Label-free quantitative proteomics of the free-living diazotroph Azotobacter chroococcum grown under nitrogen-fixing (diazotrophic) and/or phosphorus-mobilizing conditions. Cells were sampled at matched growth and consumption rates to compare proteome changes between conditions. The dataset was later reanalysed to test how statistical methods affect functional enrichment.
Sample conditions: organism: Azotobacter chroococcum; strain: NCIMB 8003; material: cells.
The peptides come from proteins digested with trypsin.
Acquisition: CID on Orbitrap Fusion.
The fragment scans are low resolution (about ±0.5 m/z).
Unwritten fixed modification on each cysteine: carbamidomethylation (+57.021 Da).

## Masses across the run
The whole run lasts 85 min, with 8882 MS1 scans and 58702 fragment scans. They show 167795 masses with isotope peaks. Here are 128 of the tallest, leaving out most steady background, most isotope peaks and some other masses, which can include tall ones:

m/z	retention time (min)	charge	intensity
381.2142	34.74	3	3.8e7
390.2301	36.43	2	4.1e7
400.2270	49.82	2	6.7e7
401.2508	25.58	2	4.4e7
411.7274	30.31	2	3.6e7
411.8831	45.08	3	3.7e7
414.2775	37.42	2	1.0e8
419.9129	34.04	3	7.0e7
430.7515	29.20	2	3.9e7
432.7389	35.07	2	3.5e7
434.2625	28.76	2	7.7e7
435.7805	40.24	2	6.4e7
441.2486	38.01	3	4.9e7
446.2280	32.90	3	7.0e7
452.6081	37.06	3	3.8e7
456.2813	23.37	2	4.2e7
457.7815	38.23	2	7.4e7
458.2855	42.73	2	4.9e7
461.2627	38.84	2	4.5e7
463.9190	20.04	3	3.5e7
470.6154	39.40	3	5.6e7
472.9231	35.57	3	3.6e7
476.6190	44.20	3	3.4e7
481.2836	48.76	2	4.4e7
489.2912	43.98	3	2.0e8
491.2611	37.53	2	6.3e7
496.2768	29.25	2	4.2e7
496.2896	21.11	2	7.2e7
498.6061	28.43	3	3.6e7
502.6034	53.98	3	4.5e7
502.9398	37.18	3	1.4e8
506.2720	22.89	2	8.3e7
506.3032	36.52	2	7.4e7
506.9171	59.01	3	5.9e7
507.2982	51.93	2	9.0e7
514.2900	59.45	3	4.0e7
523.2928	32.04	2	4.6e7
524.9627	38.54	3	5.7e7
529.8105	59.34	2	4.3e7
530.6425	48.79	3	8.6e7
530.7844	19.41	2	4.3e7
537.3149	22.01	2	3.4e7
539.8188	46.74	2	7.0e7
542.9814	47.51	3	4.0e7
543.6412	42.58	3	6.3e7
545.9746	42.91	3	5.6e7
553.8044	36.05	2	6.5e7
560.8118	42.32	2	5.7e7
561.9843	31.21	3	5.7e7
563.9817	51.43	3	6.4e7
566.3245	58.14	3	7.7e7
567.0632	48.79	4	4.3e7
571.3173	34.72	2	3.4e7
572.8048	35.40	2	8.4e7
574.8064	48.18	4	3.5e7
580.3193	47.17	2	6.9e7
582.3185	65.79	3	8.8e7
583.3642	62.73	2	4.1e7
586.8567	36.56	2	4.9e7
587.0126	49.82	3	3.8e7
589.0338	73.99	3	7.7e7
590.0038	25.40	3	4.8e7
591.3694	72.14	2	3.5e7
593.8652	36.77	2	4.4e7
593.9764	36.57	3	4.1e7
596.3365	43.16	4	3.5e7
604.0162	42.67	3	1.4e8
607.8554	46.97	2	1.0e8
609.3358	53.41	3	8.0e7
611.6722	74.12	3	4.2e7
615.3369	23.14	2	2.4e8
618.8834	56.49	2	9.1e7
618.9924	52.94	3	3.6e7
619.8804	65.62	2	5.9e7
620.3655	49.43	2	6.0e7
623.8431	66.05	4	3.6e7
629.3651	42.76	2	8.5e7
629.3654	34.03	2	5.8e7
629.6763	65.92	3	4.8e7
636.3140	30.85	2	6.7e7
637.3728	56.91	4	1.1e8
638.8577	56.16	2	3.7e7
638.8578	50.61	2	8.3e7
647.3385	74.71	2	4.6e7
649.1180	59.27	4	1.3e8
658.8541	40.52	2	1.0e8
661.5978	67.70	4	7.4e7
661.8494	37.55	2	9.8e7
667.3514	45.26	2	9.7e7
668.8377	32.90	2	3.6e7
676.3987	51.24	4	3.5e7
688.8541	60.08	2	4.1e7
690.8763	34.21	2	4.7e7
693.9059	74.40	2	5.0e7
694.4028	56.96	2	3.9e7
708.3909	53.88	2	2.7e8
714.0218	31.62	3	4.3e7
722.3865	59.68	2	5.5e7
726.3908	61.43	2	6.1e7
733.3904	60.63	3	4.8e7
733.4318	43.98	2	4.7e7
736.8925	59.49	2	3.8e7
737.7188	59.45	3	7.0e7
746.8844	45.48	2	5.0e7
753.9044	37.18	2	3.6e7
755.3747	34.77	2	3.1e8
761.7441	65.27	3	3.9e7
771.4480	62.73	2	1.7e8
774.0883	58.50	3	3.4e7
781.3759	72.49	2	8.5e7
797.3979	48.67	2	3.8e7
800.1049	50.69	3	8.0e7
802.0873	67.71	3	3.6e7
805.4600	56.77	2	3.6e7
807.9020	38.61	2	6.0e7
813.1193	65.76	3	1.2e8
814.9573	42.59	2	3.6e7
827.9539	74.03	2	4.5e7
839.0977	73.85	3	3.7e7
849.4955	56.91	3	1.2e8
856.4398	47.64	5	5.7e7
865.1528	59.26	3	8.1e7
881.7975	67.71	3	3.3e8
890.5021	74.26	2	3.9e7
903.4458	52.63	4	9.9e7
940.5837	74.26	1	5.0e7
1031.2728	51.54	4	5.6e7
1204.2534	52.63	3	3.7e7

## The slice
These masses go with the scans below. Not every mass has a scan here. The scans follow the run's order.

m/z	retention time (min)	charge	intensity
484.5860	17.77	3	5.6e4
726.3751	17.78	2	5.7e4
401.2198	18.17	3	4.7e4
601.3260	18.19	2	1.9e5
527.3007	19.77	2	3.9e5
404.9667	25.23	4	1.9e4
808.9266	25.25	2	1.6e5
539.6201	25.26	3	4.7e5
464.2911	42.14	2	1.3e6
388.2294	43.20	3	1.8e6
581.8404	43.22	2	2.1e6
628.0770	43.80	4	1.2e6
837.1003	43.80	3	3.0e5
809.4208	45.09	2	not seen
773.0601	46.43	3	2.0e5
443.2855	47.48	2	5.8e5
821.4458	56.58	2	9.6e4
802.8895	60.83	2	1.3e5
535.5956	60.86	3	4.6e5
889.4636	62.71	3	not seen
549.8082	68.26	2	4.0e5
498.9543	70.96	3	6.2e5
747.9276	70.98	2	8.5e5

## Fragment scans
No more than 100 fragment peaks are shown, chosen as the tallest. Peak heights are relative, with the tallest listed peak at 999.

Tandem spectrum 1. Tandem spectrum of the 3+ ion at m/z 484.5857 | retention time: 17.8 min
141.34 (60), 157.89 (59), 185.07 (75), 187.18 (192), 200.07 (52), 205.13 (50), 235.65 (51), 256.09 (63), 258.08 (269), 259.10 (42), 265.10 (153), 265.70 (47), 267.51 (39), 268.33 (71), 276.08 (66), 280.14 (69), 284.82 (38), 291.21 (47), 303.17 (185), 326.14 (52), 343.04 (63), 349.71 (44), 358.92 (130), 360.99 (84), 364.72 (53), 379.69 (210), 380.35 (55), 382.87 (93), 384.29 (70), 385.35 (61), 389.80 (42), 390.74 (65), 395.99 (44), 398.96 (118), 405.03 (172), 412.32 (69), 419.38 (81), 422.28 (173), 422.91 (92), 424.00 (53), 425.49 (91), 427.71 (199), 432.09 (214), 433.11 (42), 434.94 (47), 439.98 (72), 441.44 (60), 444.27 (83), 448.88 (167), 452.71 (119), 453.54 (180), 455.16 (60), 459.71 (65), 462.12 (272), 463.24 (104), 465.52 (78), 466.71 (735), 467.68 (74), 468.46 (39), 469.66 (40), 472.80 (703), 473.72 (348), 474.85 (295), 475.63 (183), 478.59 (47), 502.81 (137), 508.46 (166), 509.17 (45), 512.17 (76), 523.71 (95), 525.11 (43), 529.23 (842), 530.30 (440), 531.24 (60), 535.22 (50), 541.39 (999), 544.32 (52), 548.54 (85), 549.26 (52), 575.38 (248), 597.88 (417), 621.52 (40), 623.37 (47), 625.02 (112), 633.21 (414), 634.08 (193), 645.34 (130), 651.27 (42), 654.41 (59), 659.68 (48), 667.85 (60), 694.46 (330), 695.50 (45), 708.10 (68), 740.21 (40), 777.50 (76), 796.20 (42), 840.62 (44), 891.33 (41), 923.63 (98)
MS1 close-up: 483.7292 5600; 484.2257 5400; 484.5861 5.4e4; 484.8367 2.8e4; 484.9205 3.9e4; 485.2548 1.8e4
Assigned peaks: y2 = 303.17, y3 = 432.09, y4 = 529.23, y4²⁺ = 265.10, y6²⁺ = 379.69, y7²⁺ = 444.27, y8²⁺ = 472.80, y9²⁺ = 541.39, y10²⁺ = 597.88, y11²⁺ = 633.21, y11³⁺ = 422.91, b2 = 187.18, b3 = 258.08, b7 = 694.46, b9 = 923.63, b9²⁺ = 462.12, b11²⁺ = 575.38, y3 isotope = 433.11, b7 isotope = 695.50
Call: GEALHGETKPEQR
Confidence in the match: almost certain, 99%

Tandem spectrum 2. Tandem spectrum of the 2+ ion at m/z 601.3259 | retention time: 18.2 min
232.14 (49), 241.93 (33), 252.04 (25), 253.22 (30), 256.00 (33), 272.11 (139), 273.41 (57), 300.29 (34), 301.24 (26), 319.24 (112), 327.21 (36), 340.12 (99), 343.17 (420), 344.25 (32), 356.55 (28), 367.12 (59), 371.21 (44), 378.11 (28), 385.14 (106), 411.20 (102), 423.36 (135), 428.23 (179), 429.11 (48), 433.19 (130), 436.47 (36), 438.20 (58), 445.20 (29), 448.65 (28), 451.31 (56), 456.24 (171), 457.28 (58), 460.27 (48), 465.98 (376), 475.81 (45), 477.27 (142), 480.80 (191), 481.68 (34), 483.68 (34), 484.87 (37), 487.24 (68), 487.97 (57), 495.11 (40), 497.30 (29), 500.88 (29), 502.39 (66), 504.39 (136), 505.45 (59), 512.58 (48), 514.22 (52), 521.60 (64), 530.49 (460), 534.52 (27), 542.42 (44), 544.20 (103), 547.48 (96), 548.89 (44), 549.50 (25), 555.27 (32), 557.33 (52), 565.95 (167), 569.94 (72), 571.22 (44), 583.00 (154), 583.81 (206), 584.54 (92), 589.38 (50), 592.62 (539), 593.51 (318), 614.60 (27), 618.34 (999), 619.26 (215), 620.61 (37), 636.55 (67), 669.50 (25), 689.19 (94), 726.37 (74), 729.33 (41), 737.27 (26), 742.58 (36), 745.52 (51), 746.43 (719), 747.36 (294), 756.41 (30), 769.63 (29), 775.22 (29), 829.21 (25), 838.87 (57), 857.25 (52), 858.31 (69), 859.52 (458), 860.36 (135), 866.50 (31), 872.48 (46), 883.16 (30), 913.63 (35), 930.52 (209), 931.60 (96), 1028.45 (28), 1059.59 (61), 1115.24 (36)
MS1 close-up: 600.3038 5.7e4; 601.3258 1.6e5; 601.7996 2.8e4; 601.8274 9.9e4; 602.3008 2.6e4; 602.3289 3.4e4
Assigned peaks: y2 = 232.14, y3 = 319.24, y4 = 433.19, y5 = 504.39, y6 = 618.34, y7 = 746.43, y8 = 859.52, y9 = 930.52, y9²⁺ = 465.98, y10 = 1059.59, y10²⁺ = 530.49, y11²⁺ = 565.95, b3 = 272.11, b4 = 343.17, b5 = 456.24, y5-NH3 = 487.24, b5-H2O = 438.20, b9-NH3 = 866.50, a5 = 428.23, prec-H2O²⁺ = 592.62, b5 isotope = 457.28, y5 isotope = 505.45, y6 isotope = 619.26, y7 isotope = 747.36, y8 isotope = 860.36, y9 isotope = 931.60
Call: AAEALKNANSGR
Confidence in the match: almost certain, 99%

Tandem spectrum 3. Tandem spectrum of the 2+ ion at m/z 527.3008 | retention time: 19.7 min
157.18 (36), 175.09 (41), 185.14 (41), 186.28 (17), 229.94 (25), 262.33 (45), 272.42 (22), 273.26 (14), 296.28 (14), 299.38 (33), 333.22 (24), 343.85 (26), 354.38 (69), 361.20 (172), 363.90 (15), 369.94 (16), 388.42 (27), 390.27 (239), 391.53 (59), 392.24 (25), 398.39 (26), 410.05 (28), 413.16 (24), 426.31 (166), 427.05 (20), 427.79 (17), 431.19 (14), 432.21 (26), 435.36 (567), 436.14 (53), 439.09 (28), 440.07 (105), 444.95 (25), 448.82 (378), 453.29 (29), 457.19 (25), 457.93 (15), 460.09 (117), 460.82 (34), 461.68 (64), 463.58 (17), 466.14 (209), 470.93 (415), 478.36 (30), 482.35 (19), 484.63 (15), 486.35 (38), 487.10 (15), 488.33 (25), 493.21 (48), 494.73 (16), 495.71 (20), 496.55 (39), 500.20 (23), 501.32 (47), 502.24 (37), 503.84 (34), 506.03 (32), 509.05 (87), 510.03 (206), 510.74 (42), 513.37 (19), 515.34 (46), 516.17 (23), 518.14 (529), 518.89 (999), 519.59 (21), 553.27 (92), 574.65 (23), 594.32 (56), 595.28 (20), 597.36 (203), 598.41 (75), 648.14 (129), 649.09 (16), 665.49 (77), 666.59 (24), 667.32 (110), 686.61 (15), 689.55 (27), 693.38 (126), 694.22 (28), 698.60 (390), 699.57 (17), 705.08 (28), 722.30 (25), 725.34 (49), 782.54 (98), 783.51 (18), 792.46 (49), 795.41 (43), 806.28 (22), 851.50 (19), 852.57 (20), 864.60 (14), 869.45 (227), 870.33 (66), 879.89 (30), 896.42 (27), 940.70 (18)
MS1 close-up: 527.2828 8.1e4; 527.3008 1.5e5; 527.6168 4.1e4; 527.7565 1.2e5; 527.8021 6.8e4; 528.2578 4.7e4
Assigned peaks: y1 = 175.09, y3 = 361.20, y4 = 460.09, y5 = 597.36, y6 = 725.34, y7 = 782.54, y8 = 869.45, y8²⁺ = 435.36, y9²⁺ = 470.93, b2 = 185.14, b5 = 457.19, b6 = 594.32, b7 = 693.38, b8 = 792.46, y8-H2O²⁺ = 426.31, prec-H2O²⁺ = 518.14, b6 isotope = 595.28, y5 isotope = 598.41, b7 isotope = 694.22, y7 isotope = 783.51, y8 isotope = 870.33
Call: IASGQHVVSR
Confidence in the match: almost certain, 99%

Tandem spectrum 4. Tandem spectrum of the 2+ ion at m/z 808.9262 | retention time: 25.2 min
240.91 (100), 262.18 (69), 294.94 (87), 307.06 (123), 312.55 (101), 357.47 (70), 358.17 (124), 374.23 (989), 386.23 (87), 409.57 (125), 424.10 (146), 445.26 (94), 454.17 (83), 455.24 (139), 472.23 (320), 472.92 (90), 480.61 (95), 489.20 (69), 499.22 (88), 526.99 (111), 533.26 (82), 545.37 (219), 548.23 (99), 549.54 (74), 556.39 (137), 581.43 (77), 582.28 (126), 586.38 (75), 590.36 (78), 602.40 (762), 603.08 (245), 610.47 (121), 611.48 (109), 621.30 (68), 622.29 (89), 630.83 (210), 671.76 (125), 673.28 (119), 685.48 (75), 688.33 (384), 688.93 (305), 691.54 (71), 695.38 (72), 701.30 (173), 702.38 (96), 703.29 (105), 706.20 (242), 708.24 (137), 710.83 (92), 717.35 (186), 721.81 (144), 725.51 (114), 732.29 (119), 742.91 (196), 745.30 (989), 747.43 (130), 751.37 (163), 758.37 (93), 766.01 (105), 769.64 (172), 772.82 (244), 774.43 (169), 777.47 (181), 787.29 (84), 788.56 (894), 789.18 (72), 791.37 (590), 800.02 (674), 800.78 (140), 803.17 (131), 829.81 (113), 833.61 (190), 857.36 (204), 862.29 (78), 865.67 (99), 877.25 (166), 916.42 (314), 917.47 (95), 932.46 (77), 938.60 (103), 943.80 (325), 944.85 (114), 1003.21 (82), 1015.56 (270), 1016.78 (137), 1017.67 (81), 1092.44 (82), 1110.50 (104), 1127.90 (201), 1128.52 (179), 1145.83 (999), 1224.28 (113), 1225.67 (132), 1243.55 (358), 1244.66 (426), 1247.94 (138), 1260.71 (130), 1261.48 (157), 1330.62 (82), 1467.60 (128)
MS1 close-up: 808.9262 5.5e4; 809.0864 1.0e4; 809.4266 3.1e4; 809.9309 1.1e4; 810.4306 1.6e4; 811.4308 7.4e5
Assigned peaks: y3 = 374.23, y4 = 489.20, y5 = 602.40, y6 = 717.35, y7 = 788.56, y8 = 916.42, y10 = 1145.83, y11 = 1260.71, y11²⁺ = 630.83, y12²⁺ = 688.33, y13²⁺ = 745.30, b3 = 357.47, b4 = 472.23, b6 = 701.30, b9 = 1015.56, b10 = 1128.52, b11 = 1243.55, b4-H2O = 454.17, b4-NH3 = 455.24, b10-H2O = 1110.50, b11-H2O = 1225.67, a5 = 545.37, a6 = 673.28, prec-H2O²⁺ = 800.02, b6 isotope = 702.38, y8 isotope = 917.47
Call: KLDDTQKADLDQAR
Confidence in the match: almost certain, 99%

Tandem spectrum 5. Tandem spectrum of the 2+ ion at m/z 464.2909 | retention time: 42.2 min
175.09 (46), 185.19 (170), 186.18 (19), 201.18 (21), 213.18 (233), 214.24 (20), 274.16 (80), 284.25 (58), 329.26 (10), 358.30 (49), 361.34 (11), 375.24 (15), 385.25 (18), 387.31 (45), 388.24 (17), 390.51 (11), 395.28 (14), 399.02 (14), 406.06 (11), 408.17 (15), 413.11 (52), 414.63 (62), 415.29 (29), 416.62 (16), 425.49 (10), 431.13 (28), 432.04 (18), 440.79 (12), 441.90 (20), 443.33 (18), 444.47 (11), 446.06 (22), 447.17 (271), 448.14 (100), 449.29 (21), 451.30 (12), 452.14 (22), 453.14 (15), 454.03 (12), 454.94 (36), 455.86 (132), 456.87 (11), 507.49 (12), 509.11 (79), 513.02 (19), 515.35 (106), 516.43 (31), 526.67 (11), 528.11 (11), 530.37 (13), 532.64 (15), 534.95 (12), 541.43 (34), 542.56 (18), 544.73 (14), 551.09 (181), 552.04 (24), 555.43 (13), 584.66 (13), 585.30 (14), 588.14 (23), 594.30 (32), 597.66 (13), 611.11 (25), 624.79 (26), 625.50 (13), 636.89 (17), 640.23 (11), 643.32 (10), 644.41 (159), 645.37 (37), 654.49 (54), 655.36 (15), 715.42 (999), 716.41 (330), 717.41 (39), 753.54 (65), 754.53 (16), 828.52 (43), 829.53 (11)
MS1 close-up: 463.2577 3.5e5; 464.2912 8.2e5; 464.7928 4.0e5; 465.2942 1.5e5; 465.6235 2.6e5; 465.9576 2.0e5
Assigned peaks: y1 = 175.09, y2 = 274.16, y3 = 387.31, y4 = 515.35, y5 = 644.41, y6 = 715.42, y6²⁺ = 358.30, y7 = 828.52, b2 = 213.18, b3 = 284.25, b5 = 541.43, b6 = 654.49, b7 = 753.54, a2 = 185.19, y3 isotope = 388.24, y4 isotope = 516.43, y5 isotope = 645.37, b6 isotope = 655.36, y6 isotope = 716.41, b7 isotope = 754.53, y7 isotope = 829.53
Call: VLAEQLVR
Confidence in the match: highly likely, 95%

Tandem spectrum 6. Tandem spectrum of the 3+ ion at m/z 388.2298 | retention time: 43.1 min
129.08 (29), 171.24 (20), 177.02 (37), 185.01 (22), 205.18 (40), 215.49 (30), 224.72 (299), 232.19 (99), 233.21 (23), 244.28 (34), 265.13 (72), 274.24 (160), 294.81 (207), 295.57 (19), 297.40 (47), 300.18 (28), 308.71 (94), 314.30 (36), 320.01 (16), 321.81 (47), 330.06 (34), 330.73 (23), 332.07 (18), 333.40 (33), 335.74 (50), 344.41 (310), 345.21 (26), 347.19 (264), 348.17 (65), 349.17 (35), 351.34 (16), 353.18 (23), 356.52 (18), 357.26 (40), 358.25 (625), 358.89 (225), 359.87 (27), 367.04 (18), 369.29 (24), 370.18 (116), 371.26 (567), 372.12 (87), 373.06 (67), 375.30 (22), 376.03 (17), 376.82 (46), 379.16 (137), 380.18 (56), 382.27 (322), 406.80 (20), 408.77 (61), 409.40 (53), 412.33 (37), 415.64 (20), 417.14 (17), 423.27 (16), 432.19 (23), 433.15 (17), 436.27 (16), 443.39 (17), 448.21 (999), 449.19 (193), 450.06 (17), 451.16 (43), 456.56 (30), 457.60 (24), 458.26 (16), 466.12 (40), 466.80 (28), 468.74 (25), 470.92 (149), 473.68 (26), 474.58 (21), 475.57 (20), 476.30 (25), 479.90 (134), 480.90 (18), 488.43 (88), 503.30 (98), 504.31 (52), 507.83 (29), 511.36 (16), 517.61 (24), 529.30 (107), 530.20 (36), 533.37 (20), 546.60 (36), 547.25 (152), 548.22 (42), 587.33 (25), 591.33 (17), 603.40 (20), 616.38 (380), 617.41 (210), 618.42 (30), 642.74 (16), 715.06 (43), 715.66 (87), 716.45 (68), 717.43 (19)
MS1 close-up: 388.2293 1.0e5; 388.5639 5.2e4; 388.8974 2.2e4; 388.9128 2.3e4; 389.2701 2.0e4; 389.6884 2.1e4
Assigned peaks: y2 = 232.19, y3 = 347.19, y4 = 448.21, y4²⁺ = 224.72, y5 = 547.25, y5²⁺ = 274.24, y6²⁺ = 330.73, y9²⁺ = 479.90, b2 = 205.18, b4 = 432.19, b5 = 503.30, b6 = 616.38, b6²⁺ = 308.71, b7²⁺ = 358.25, y5-H2O = 529.30, y9-H2O²⁺ = 470.92, prec-H2O³⁺ = 382.27, y4 isotope = 449.19, y5-H2O isotope = 530.20, y5 isotope = 548.22
Call: GFKVALVTDGR
Confidence in the match: almost certain, 99%

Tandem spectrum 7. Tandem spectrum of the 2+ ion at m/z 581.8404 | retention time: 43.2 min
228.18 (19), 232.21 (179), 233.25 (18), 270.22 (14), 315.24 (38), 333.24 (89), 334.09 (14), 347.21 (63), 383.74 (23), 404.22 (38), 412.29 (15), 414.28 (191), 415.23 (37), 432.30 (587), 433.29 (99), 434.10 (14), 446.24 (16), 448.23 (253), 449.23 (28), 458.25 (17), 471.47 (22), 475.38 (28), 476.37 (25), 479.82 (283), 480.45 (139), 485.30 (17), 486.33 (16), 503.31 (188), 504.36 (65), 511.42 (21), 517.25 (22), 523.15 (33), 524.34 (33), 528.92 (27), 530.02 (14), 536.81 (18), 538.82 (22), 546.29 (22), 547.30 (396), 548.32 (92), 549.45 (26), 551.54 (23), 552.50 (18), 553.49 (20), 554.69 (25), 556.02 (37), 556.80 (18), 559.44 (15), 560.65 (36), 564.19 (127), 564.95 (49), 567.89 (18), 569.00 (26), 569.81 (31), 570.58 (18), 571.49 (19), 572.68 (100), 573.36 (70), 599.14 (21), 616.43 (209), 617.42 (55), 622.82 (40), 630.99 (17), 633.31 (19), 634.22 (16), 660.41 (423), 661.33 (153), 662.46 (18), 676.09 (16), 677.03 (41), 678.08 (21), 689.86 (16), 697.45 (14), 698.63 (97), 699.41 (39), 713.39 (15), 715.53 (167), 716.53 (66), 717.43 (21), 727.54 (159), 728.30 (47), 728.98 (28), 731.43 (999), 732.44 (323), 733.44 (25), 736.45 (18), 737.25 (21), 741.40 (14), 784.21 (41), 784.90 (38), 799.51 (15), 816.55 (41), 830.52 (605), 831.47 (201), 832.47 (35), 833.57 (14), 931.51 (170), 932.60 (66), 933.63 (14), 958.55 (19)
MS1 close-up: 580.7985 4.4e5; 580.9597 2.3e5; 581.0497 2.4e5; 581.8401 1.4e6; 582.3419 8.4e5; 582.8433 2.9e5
Same neutral mass as scan 6, in a different charge state and at about the same time. The peaks in common include that scan's b4, b5, b6, y2, y3, y4, y5 and y9²⁺.
Assigned peaks: y2 = 232.21, y3 = 347.21, y4 = 448.23, y5 = 547.30, y6 = 660.41, y7 = 731.43, y8 = 830.52, y9²⁺ = 479.82, b3 = 333.24, b4 = 432.30, b5 = 503.31, b6 = 616.43, b7 = 715.53, b8 = 816.55, b9 = 931.51, b3-H2O = 315.24, b4-H2O = 414.28, a4 = 404.22, a5 = 475.38, prec-H2O²⁺ = 572.68, b4 isotope = 433.29, y4 isotope = 449.23, b5 isotope = 504.36, y5 isotope = 548.32, b6 isotope = 617.42, y6 isotope = 661.33, b7 isotope = 716.53, y7 isotope = 732.44, y8 isotope = 831.47, b9 isotope = 932.60
Call: GFKVALVTDGR
Confidence in the match: almost certain, 99%

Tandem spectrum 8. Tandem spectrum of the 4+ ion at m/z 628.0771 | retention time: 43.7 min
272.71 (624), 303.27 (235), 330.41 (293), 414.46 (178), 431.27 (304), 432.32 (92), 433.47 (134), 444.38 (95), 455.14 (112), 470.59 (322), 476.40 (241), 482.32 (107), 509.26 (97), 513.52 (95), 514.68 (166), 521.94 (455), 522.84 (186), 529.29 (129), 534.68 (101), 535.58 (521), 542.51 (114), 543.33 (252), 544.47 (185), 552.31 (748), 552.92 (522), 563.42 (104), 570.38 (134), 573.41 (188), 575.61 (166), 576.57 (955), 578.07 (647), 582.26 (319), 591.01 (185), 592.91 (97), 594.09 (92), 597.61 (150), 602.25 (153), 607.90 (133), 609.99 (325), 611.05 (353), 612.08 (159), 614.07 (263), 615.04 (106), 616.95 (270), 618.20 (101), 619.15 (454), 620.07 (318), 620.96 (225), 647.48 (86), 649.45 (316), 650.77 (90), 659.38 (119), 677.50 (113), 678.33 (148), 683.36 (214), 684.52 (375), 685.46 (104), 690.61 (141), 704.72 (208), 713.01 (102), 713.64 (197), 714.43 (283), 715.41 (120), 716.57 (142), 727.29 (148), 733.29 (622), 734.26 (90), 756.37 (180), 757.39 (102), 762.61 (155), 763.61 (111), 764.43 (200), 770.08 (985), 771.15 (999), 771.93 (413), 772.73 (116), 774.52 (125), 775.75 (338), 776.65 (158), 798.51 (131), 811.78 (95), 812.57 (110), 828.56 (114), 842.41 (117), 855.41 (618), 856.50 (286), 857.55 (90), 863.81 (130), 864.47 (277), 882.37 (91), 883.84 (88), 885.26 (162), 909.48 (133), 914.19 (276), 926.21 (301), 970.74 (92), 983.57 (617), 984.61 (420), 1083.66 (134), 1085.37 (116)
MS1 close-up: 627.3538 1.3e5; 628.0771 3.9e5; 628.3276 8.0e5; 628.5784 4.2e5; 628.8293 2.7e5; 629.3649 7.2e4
Assigned peaks: y2 = 303.27, y3 = 431.27, y4²⁺ = 272.71, y5 = 659.38, y6 = 774.52, y11²⁺ = 649.45, y13²⁺ = 771.15, y16²⁺ = 914.19, y16³⁺ = 609.99, y17²⁺ = 970.74, y19³⁺ = 733.29, y20³⁺ = 775.75, b5 = 570.38, b6 = 683.36, b8 = 855.41, b10 = 1083.66, b17²⁺ = 926.21, b18²⁺ = 983.57, y3 isotope = 432.32, b8 isotope = 856.50
Call: AIQKELGDIDEGHSEIDDLKQR
Confidence in the match: almost certain, 99%

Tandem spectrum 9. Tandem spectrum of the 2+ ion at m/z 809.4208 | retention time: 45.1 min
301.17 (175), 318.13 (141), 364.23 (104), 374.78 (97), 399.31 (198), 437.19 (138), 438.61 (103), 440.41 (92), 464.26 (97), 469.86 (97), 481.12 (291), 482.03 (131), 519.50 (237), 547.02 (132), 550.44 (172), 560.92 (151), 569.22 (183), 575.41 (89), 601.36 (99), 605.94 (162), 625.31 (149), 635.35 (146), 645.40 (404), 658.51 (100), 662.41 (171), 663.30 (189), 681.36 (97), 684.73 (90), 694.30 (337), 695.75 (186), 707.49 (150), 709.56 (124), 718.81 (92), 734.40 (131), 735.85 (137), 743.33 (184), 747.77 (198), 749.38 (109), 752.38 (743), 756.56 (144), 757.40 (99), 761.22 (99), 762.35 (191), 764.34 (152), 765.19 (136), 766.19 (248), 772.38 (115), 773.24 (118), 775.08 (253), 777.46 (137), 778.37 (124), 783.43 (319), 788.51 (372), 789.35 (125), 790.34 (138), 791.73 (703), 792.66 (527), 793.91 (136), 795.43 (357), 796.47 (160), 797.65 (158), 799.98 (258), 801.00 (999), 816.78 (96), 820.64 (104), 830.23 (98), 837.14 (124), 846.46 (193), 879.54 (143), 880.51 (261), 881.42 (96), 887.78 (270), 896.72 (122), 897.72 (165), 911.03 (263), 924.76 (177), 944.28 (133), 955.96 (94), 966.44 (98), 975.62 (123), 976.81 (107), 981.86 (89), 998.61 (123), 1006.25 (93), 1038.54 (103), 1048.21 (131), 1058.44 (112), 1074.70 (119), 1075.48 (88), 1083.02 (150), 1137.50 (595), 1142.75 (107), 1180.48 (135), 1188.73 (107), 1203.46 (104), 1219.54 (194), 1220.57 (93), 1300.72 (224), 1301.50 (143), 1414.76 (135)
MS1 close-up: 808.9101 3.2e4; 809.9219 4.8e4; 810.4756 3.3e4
Assigned peaks: y3 = 318.13, y4 = 481.12, y6 = 694.30, y7 = 880.51, y10 = 1219.54, y12²⁺ = 752.38, b3 = 399.31, b5 = 625.31, b8 = 1038.54, b9 = 1137.50, b10 = 1300.72, b11 = 1414.76, y7 isotope = 881.42, y10 isotope = 1220.57
Call: NQRPELWNVYNGK
Confidence in the match: almost certain, 99%

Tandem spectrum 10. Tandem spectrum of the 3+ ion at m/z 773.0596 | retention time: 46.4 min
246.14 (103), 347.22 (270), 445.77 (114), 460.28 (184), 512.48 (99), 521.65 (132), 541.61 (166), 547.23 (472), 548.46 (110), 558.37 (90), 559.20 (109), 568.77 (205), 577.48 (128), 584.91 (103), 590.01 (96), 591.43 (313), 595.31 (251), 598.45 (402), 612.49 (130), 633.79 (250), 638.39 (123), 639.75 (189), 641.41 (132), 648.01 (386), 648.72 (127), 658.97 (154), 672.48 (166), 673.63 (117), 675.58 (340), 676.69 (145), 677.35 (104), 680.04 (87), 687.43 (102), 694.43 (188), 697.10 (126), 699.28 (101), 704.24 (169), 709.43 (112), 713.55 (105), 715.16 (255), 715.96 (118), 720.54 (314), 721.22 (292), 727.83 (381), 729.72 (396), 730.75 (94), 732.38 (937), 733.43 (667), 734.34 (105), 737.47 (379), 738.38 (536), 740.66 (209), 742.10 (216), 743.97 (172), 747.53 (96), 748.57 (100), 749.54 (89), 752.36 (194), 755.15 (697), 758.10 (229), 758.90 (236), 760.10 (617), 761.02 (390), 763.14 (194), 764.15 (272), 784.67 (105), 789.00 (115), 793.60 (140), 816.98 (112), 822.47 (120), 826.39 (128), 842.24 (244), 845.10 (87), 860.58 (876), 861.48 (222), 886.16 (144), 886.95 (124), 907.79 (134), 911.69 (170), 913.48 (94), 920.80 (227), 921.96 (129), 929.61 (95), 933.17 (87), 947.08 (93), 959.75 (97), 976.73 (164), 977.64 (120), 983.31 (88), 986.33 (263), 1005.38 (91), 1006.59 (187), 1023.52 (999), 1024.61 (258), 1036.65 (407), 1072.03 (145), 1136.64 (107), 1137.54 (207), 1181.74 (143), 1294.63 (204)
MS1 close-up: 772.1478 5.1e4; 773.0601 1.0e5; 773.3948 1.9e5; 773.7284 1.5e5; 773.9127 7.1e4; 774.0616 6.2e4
Assigned peaks: y2 = 246.14, y3 = 347.22, y4 = 460.28, y5 = 547.23, y6 = 675.58, y7 = 732.38, y8 = 860.58, y9 = 1023.52, y10 = 1136.64, y10²⁺ = 568.77, b11²⁺ = 591.43, b12 = 1294.63, b12²⁺ = 648.01, b13²⁺ = 729.72, b14²⁺ = 793.60, b16²⁺ = 886.16, b17²⁺ = 929.61, b19²⁺ = 1036.65, b20²⁺ = 1072.03, b13-H2O²⁺ = 720.54, y6 isotope = 676.69, y8 isotope = 861.48, y9 isotope = 1024.61
Call: INHTGEVCAQALYQGQSLTAR
Confidence in the match: almost certain, 99%

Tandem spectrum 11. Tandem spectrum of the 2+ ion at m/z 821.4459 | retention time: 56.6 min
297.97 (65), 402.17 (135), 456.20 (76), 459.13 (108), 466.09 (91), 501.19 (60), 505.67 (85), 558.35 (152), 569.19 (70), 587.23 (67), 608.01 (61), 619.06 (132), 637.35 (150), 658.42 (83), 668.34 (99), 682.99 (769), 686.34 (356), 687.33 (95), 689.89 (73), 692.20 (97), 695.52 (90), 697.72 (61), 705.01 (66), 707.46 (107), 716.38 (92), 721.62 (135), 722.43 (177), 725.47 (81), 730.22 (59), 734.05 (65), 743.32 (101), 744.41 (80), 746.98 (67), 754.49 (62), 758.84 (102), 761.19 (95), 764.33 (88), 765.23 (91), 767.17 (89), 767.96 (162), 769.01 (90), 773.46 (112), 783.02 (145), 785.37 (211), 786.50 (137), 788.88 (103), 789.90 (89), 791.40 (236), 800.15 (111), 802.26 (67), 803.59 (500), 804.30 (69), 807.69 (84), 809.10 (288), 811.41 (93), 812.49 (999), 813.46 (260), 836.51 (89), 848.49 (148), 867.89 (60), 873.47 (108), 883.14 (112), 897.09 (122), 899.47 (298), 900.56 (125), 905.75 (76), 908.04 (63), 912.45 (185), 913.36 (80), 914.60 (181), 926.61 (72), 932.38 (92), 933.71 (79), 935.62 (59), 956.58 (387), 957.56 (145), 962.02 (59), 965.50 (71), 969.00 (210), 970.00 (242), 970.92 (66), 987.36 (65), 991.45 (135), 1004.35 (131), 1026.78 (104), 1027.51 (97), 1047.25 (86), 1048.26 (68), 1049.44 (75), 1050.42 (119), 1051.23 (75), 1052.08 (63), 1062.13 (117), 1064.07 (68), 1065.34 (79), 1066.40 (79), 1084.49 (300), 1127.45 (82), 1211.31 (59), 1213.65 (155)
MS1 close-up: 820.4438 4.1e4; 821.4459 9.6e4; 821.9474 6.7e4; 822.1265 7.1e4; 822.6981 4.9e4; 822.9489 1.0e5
Assigned peaks: y3 = 402.17, y8 = 899.47, y9 = 956.58, y10 = 1027.51, y11 = 1084.49, y12 = 1213.65, y14²⁺ = 722.43, b5 = 558.35, b7 = 686.34, b8 = 743.32, b7-H2O = 668.34, b8-H2O = 725.47, a7 = 658.42, b7 isotope = 687.33, y8 isotope = 900.56, y9 isotope = 957.56
Call: VVMVEGAGSPAEINLR
Confidence in the match: almost certain, 99%

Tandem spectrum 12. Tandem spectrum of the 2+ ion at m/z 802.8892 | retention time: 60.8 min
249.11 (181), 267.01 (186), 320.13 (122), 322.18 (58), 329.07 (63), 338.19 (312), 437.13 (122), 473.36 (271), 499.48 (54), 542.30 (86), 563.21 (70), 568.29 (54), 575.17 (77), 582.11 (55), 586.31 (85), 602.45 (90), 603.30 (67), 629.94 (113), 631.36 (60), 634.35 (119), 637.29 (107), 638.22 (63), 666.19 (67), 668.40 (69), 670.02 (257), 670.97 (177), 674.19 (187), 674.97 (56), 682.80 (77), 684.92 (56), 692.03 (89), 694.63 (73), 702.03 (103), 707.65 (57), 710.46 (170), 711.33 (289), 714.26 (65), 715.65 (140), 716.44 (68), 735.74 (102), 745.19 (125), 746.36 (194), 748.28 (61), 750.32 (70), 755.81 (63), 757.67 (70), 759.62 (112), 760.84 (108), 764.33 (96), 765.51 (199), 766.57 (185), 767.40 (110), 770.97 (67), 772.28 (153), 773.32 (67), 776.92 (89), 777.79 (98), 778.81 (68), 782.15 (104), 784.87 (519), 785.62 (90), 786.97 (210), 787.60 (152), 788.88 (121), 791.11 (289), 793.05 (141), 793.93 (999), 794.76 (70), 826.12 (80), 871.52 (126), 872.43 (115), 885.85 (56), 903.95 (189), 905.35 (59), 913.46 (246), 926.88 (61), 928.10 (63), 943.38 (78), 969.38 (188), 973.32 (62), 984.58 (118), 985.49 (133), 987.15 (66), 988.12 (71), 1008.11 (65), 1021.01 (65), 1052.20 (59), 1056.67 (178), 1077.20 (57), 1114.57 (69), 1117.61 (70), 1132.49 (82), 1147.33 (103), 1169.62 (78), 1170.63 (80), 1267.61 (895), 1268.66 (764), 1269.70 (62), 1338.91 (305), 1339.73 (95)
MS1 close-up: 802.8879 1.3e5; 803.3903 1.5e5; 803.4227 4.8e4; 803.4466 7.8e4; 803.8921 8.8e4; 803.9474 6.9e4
Assigned peaks: y2 = 322.18, y4 = 542.30, y7 = 913.46, y8 = 984.58, y9 = 1170.63, y10 = 1267.61, y10²⁺ = 634.35, y11 = 1338.91, y11²⁺ = 670.02, b2 = 267.01, b3 = 338.19, b2-H2O = 249.11, b3-H2O = 320.13, b6-H2O = 674.19, prec-H2O²⁺ = 793.93, y10 isotope = 1268.66, y11 isotope = 1339.73
Call: EHAPWALEEYGFR
Confidence in the match: almost certain, 99%

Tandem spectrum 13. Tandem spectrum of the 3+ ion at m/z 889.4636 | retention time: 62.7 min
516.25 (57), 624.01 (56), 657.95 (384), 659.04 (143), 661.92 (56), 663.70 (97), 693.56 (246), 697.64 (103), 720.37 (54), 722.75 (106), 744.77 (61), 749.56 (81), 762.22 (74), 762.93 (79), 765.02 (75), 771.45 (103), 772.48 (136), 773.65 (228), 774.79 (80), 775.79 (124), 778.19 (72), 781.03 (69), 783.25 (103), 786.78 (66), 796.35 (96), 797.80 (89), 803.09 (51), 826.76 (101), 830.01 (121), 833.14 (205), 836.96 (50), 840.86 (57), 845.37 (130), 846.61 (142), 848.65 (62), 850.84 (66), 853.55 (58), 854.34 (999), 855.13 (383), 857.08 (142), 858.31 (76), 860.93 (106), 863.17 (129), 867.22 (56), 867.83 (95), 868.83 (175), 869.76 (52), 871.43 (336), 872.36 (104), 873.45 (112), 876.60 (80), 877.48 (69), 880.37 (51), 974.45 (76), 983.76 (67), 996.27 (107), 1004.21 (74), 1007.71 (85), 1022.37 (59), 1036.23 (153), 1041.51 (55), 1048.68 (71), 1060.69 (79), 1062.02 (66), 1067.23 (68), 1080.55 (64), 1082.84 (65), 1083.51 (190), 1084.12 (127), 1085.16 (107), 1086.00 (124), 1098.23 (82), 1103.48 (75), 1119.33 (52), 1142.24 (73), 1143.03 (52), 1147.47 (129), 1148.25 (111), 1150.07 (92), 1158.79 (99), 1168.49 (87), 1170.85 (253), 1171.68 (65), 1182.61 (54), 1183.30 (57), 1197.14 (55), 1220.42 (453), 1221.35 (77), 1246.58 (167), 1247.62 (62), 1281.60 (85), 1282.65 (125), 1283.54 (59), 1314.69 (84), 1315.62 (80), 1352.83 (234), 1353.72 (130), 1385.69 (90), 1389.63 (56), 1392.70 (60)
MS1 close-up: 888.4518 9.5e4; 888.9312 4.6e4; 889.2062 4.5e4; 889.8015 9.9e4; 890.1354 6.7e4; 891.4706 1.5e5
Assigned peaks: y8 = 845.37, y9 = 974.45, y12 = 1314.69, y12²⁺ = 657.95, y13 = 1385.69, y13²⁺ = 693.56, y18²⁺ = 1036.23, y19²⁺ = 1086.00, y20²⁺ = 1142.24, y21²⁺ = 1170.85, y22²⁺ = 1220.42, b10 = 1182.61, b11 = 1281.60, b12 = 1352.83, b14²⁺ = 783.25, b22²⁺ = 1197.14, b23²⁺ = 1246.58, y7-NH3 = 771.45, y12 isotope = 1315.62, b12 isotope = 1353.72
Call: VQVGLVDERWVAPDQEGSNEALVR
Confidence in the match: highly likely, 90%

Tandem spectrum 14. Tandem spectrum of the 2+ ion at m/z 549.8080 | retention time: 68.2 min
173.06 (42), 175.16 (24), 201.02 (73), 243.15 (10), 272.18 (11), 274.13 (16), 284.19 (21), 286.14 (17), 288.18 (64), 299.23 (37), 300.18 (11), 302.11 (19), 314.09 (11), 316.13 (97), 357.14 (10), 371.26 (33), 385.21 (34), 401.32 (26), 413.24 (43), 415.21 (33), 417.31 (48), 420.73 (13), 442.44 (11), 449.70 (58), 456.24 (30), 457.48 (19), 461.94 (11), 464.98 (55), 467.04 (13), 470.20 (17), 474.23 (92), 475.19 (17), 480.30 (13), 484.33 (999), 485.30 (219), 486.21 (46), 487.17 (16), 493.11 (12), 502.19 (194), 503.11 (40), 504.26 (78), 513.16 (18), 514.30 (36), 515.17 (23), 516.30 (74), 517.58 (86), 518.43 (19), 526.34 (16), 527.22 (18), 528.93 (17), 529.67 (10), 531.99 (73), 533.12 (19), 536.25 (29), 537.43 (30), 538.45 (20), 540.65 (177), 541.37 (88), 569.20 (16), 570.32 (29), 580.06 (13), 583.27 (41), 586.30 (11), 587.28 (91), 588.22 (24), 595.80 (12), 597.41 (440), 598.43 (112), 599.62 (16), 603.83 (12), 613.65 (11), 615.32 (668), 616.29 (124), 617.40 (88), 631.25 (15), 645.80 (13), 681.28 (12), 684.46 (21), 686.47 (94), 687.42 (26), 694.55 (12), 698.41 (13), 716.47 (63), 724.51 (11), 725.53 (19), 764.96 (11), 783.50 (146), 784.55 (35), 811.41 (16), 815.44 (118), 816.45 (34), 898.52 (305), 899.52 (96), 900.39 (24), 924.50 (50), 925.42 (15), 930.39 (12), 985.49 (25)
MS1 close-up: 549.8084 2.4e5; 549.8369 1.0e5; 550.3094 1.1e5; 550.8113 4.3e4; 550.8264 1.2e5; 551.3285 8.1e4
Assigned peaks: y1 = 175.16, y4 = 484.33, y5 = 597.41, y6 = 783.50, y7 = 898.52, y8²⁺ = 514.30, b2 = 201.02, b3 = 316.13, b4 = 502.19, b5 = 615.32, b8 = 924.50, a2 = 173.06, a4 = 474.23, a5 = 587.28, prec-H2O²⁺ = 540.65, y4 isotope = 485.30, b4 isotope = 503.11, y5 isotope = 598.43, b5 isotope = 616.29, y6 isotope = 784.55, y7 isotope = 899.52, b8 isotope = 925.42
Call: AEDWLPVLR
Confidence in the match: almost certain, 99%

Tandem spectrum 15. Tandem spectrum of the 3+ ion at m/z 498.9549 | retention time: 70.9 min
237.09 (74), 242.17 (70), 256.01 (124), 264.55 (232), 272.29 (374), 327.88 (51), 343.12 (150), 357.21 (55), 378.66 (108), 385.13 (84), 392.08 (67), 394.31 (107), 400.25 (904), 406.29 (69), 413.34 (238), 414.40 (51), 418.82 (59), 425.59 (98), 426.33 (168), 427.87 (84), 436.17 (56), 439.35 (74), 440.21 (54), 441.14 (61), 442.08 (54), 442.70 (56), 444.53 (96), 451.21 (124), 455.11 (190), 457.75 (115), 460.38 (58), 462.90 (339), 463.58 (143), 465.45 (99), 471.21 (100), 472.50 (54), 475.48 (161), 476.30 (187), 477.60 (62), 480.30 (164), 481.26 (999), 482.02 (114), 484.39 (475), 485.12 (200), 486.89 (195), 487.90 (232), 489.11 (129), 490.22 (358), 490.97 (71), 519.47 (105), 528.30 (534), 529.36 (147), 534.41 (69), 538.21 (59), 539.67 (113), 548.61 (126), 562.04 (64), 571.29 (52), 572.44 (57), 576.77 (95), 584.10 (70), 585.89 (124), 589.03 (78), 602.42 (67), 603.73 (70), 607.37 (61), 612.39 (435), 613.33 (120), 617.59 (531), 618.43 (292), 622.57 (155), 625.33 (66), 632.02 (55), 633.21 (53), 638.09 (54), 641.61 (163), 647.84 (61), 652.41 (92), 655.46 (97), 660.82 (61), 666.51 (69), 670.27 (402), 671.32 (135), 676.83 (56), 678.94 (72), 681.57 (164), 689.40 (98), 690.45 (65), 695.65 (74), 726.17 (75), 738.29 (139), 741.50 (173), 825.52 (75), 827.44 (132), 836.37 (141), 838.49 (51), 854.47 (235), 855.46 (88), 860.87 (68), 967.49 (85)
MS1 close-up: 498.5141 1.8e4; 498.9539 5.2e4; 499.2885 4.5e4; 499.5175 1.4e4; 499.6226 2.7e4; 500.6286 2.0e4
Assigned peaks: y2 = 272.29, y3 = 343.12, y4 = 400.25, y5 = 528.30, y8 = 825.52, y8²⁺ = 413.34, y9²⁺ = 462.90, y10²⁺ = 519.47, b5 = 571.29, b6 = 670.27, b7 = 741.50, b8 = 854.47, b8²⁺ = 427.87, b9 = 967.49, b9²⁺ = 484.39, b10²⁺ = 548.61, b11²⁺ = 576.77, b12²⁺ = 612.39, b9-H2O²⁺ = 475.48, y5 isotope = 529.36, b6 isotope = 671.32, b8 isotope = 855.46
Call: EAEQLVALLQGAPR
Confidence in the match: almost certain, 99%

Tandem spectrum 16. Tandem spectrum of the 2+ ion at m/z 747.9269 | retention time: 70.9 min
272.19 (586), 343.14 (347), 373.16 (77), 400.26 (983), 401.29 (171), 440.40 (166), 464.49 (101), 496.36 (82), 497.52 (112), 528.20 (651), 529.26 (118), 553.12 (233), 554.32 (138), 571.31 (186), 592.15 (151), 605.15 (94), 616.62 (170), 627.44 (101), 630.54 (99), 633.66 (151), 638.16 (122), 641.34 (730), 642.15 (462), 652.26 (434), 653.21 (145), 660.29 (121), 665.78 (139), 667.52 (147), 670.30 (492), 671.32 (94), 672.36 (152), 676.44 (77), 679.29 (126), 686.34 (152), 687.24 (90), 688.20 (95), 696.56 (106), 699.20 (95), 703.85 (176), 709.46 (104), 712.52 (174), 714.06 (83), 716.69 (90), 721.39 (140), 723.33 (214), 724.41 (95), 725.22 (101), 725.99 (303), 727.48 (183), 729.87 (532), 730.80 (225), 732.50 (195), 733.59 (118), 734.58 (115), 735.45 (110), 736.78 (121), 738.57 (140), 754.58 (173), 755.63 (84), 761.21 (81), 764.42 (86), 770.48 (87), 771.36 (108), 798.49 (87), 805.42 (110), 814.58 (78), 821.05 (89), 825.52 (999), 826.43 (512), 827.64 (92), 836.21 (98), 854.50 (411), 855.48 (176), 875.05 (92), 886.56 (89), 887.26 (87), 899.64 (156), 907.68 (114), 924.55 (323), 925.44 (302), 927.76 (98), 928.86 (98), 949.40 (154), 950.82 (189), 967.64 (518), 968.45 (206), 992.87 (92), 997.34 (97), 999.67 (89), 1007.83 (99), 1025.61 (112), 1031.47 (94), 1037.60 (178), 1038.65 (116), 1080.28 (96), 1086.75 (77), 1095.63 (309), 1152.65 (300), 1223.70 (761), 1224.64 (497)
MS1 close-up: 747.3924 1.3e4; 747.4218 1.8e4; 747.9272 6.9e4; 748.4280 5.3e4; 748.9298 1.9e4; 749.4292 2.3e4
The same neutral mass as scan 15, at another charge and at about the same time. The peaks in common include scan 15's b6, b8, b9, y2, y3, y4, y5 and y8.
Assigned peaks: y2 = 272.19, y3 = 343.14, y4 = 400.26, y5 = 528.20, y6 = 641.34, y7 = 754.58, y8 = 825.52, y9 = 924.55, y10 = 1037.60, b5 = 571.31, b6 = 670.30, b8 = 854.50, b9 = 967.64, b10 = 1095.63, b11 = 1152.65, b12 = 1223.70, b6-H2O = 652.26, y4 isotope = 401.29, y5 isotope = 529.26, b6-H2O isotope = 653.21, b6 isotope = 671.32, y7 isotope = 755.63, y8 isotope = 826.43, b8 isotope = 855.48, b9 isotope = 968.45, y10 isotope = 1038.65, b12 isotope = 1224.64
Call: EAEQLVALLQGAPR
Confidence in the match: almost certain, 99%

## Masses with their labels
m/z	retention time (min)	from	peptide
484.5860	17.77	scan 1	GEALHGETKPEQR
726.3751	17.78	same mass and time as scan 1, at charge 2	GEALHGETKPEQR
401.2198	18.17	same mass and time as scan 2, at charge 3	AAEALKNANSGR
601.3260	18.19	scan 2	AAEALKNANSGR
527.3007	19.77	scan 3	IASGQHVVSR
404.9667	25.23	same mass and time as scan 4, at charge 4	KLDDTQKADLDQAR
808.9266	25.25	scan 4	KLDDTQKADLDQAR
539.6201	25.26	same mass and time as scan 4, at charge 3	KLDDTQKADLDQAR
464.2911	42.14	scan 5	VLAEQLVR
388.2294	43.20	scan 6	GFKVALVTDGR
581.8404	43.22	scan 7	GFKVALVTDGR
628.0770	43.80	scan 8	AIQKELGDIDEGHSEIDDLKQR
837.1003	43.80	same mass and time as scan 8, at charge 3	AIQKELGDIDEGHSEIDDLKQR
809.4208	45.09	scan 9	NQRPELWNVYNGK
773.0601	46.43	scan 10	INHTGEVCAQALYQGQSLTAR
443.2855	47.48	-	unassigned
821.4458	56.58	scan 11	VVMVEGAGSPAEINLR
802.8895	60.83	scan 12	EHAPWALEEYGFR
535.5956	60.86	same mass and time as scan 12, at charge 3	EHAPWALEEYGFR
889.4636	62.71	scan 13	VQVGLVDERWVAPDQEGSNEALVR
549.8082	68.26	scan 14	AEDWLPVLR
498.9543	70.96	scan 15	EAEQLVALLQGAPR
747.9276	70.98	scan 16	EAEQLVALLQGAPR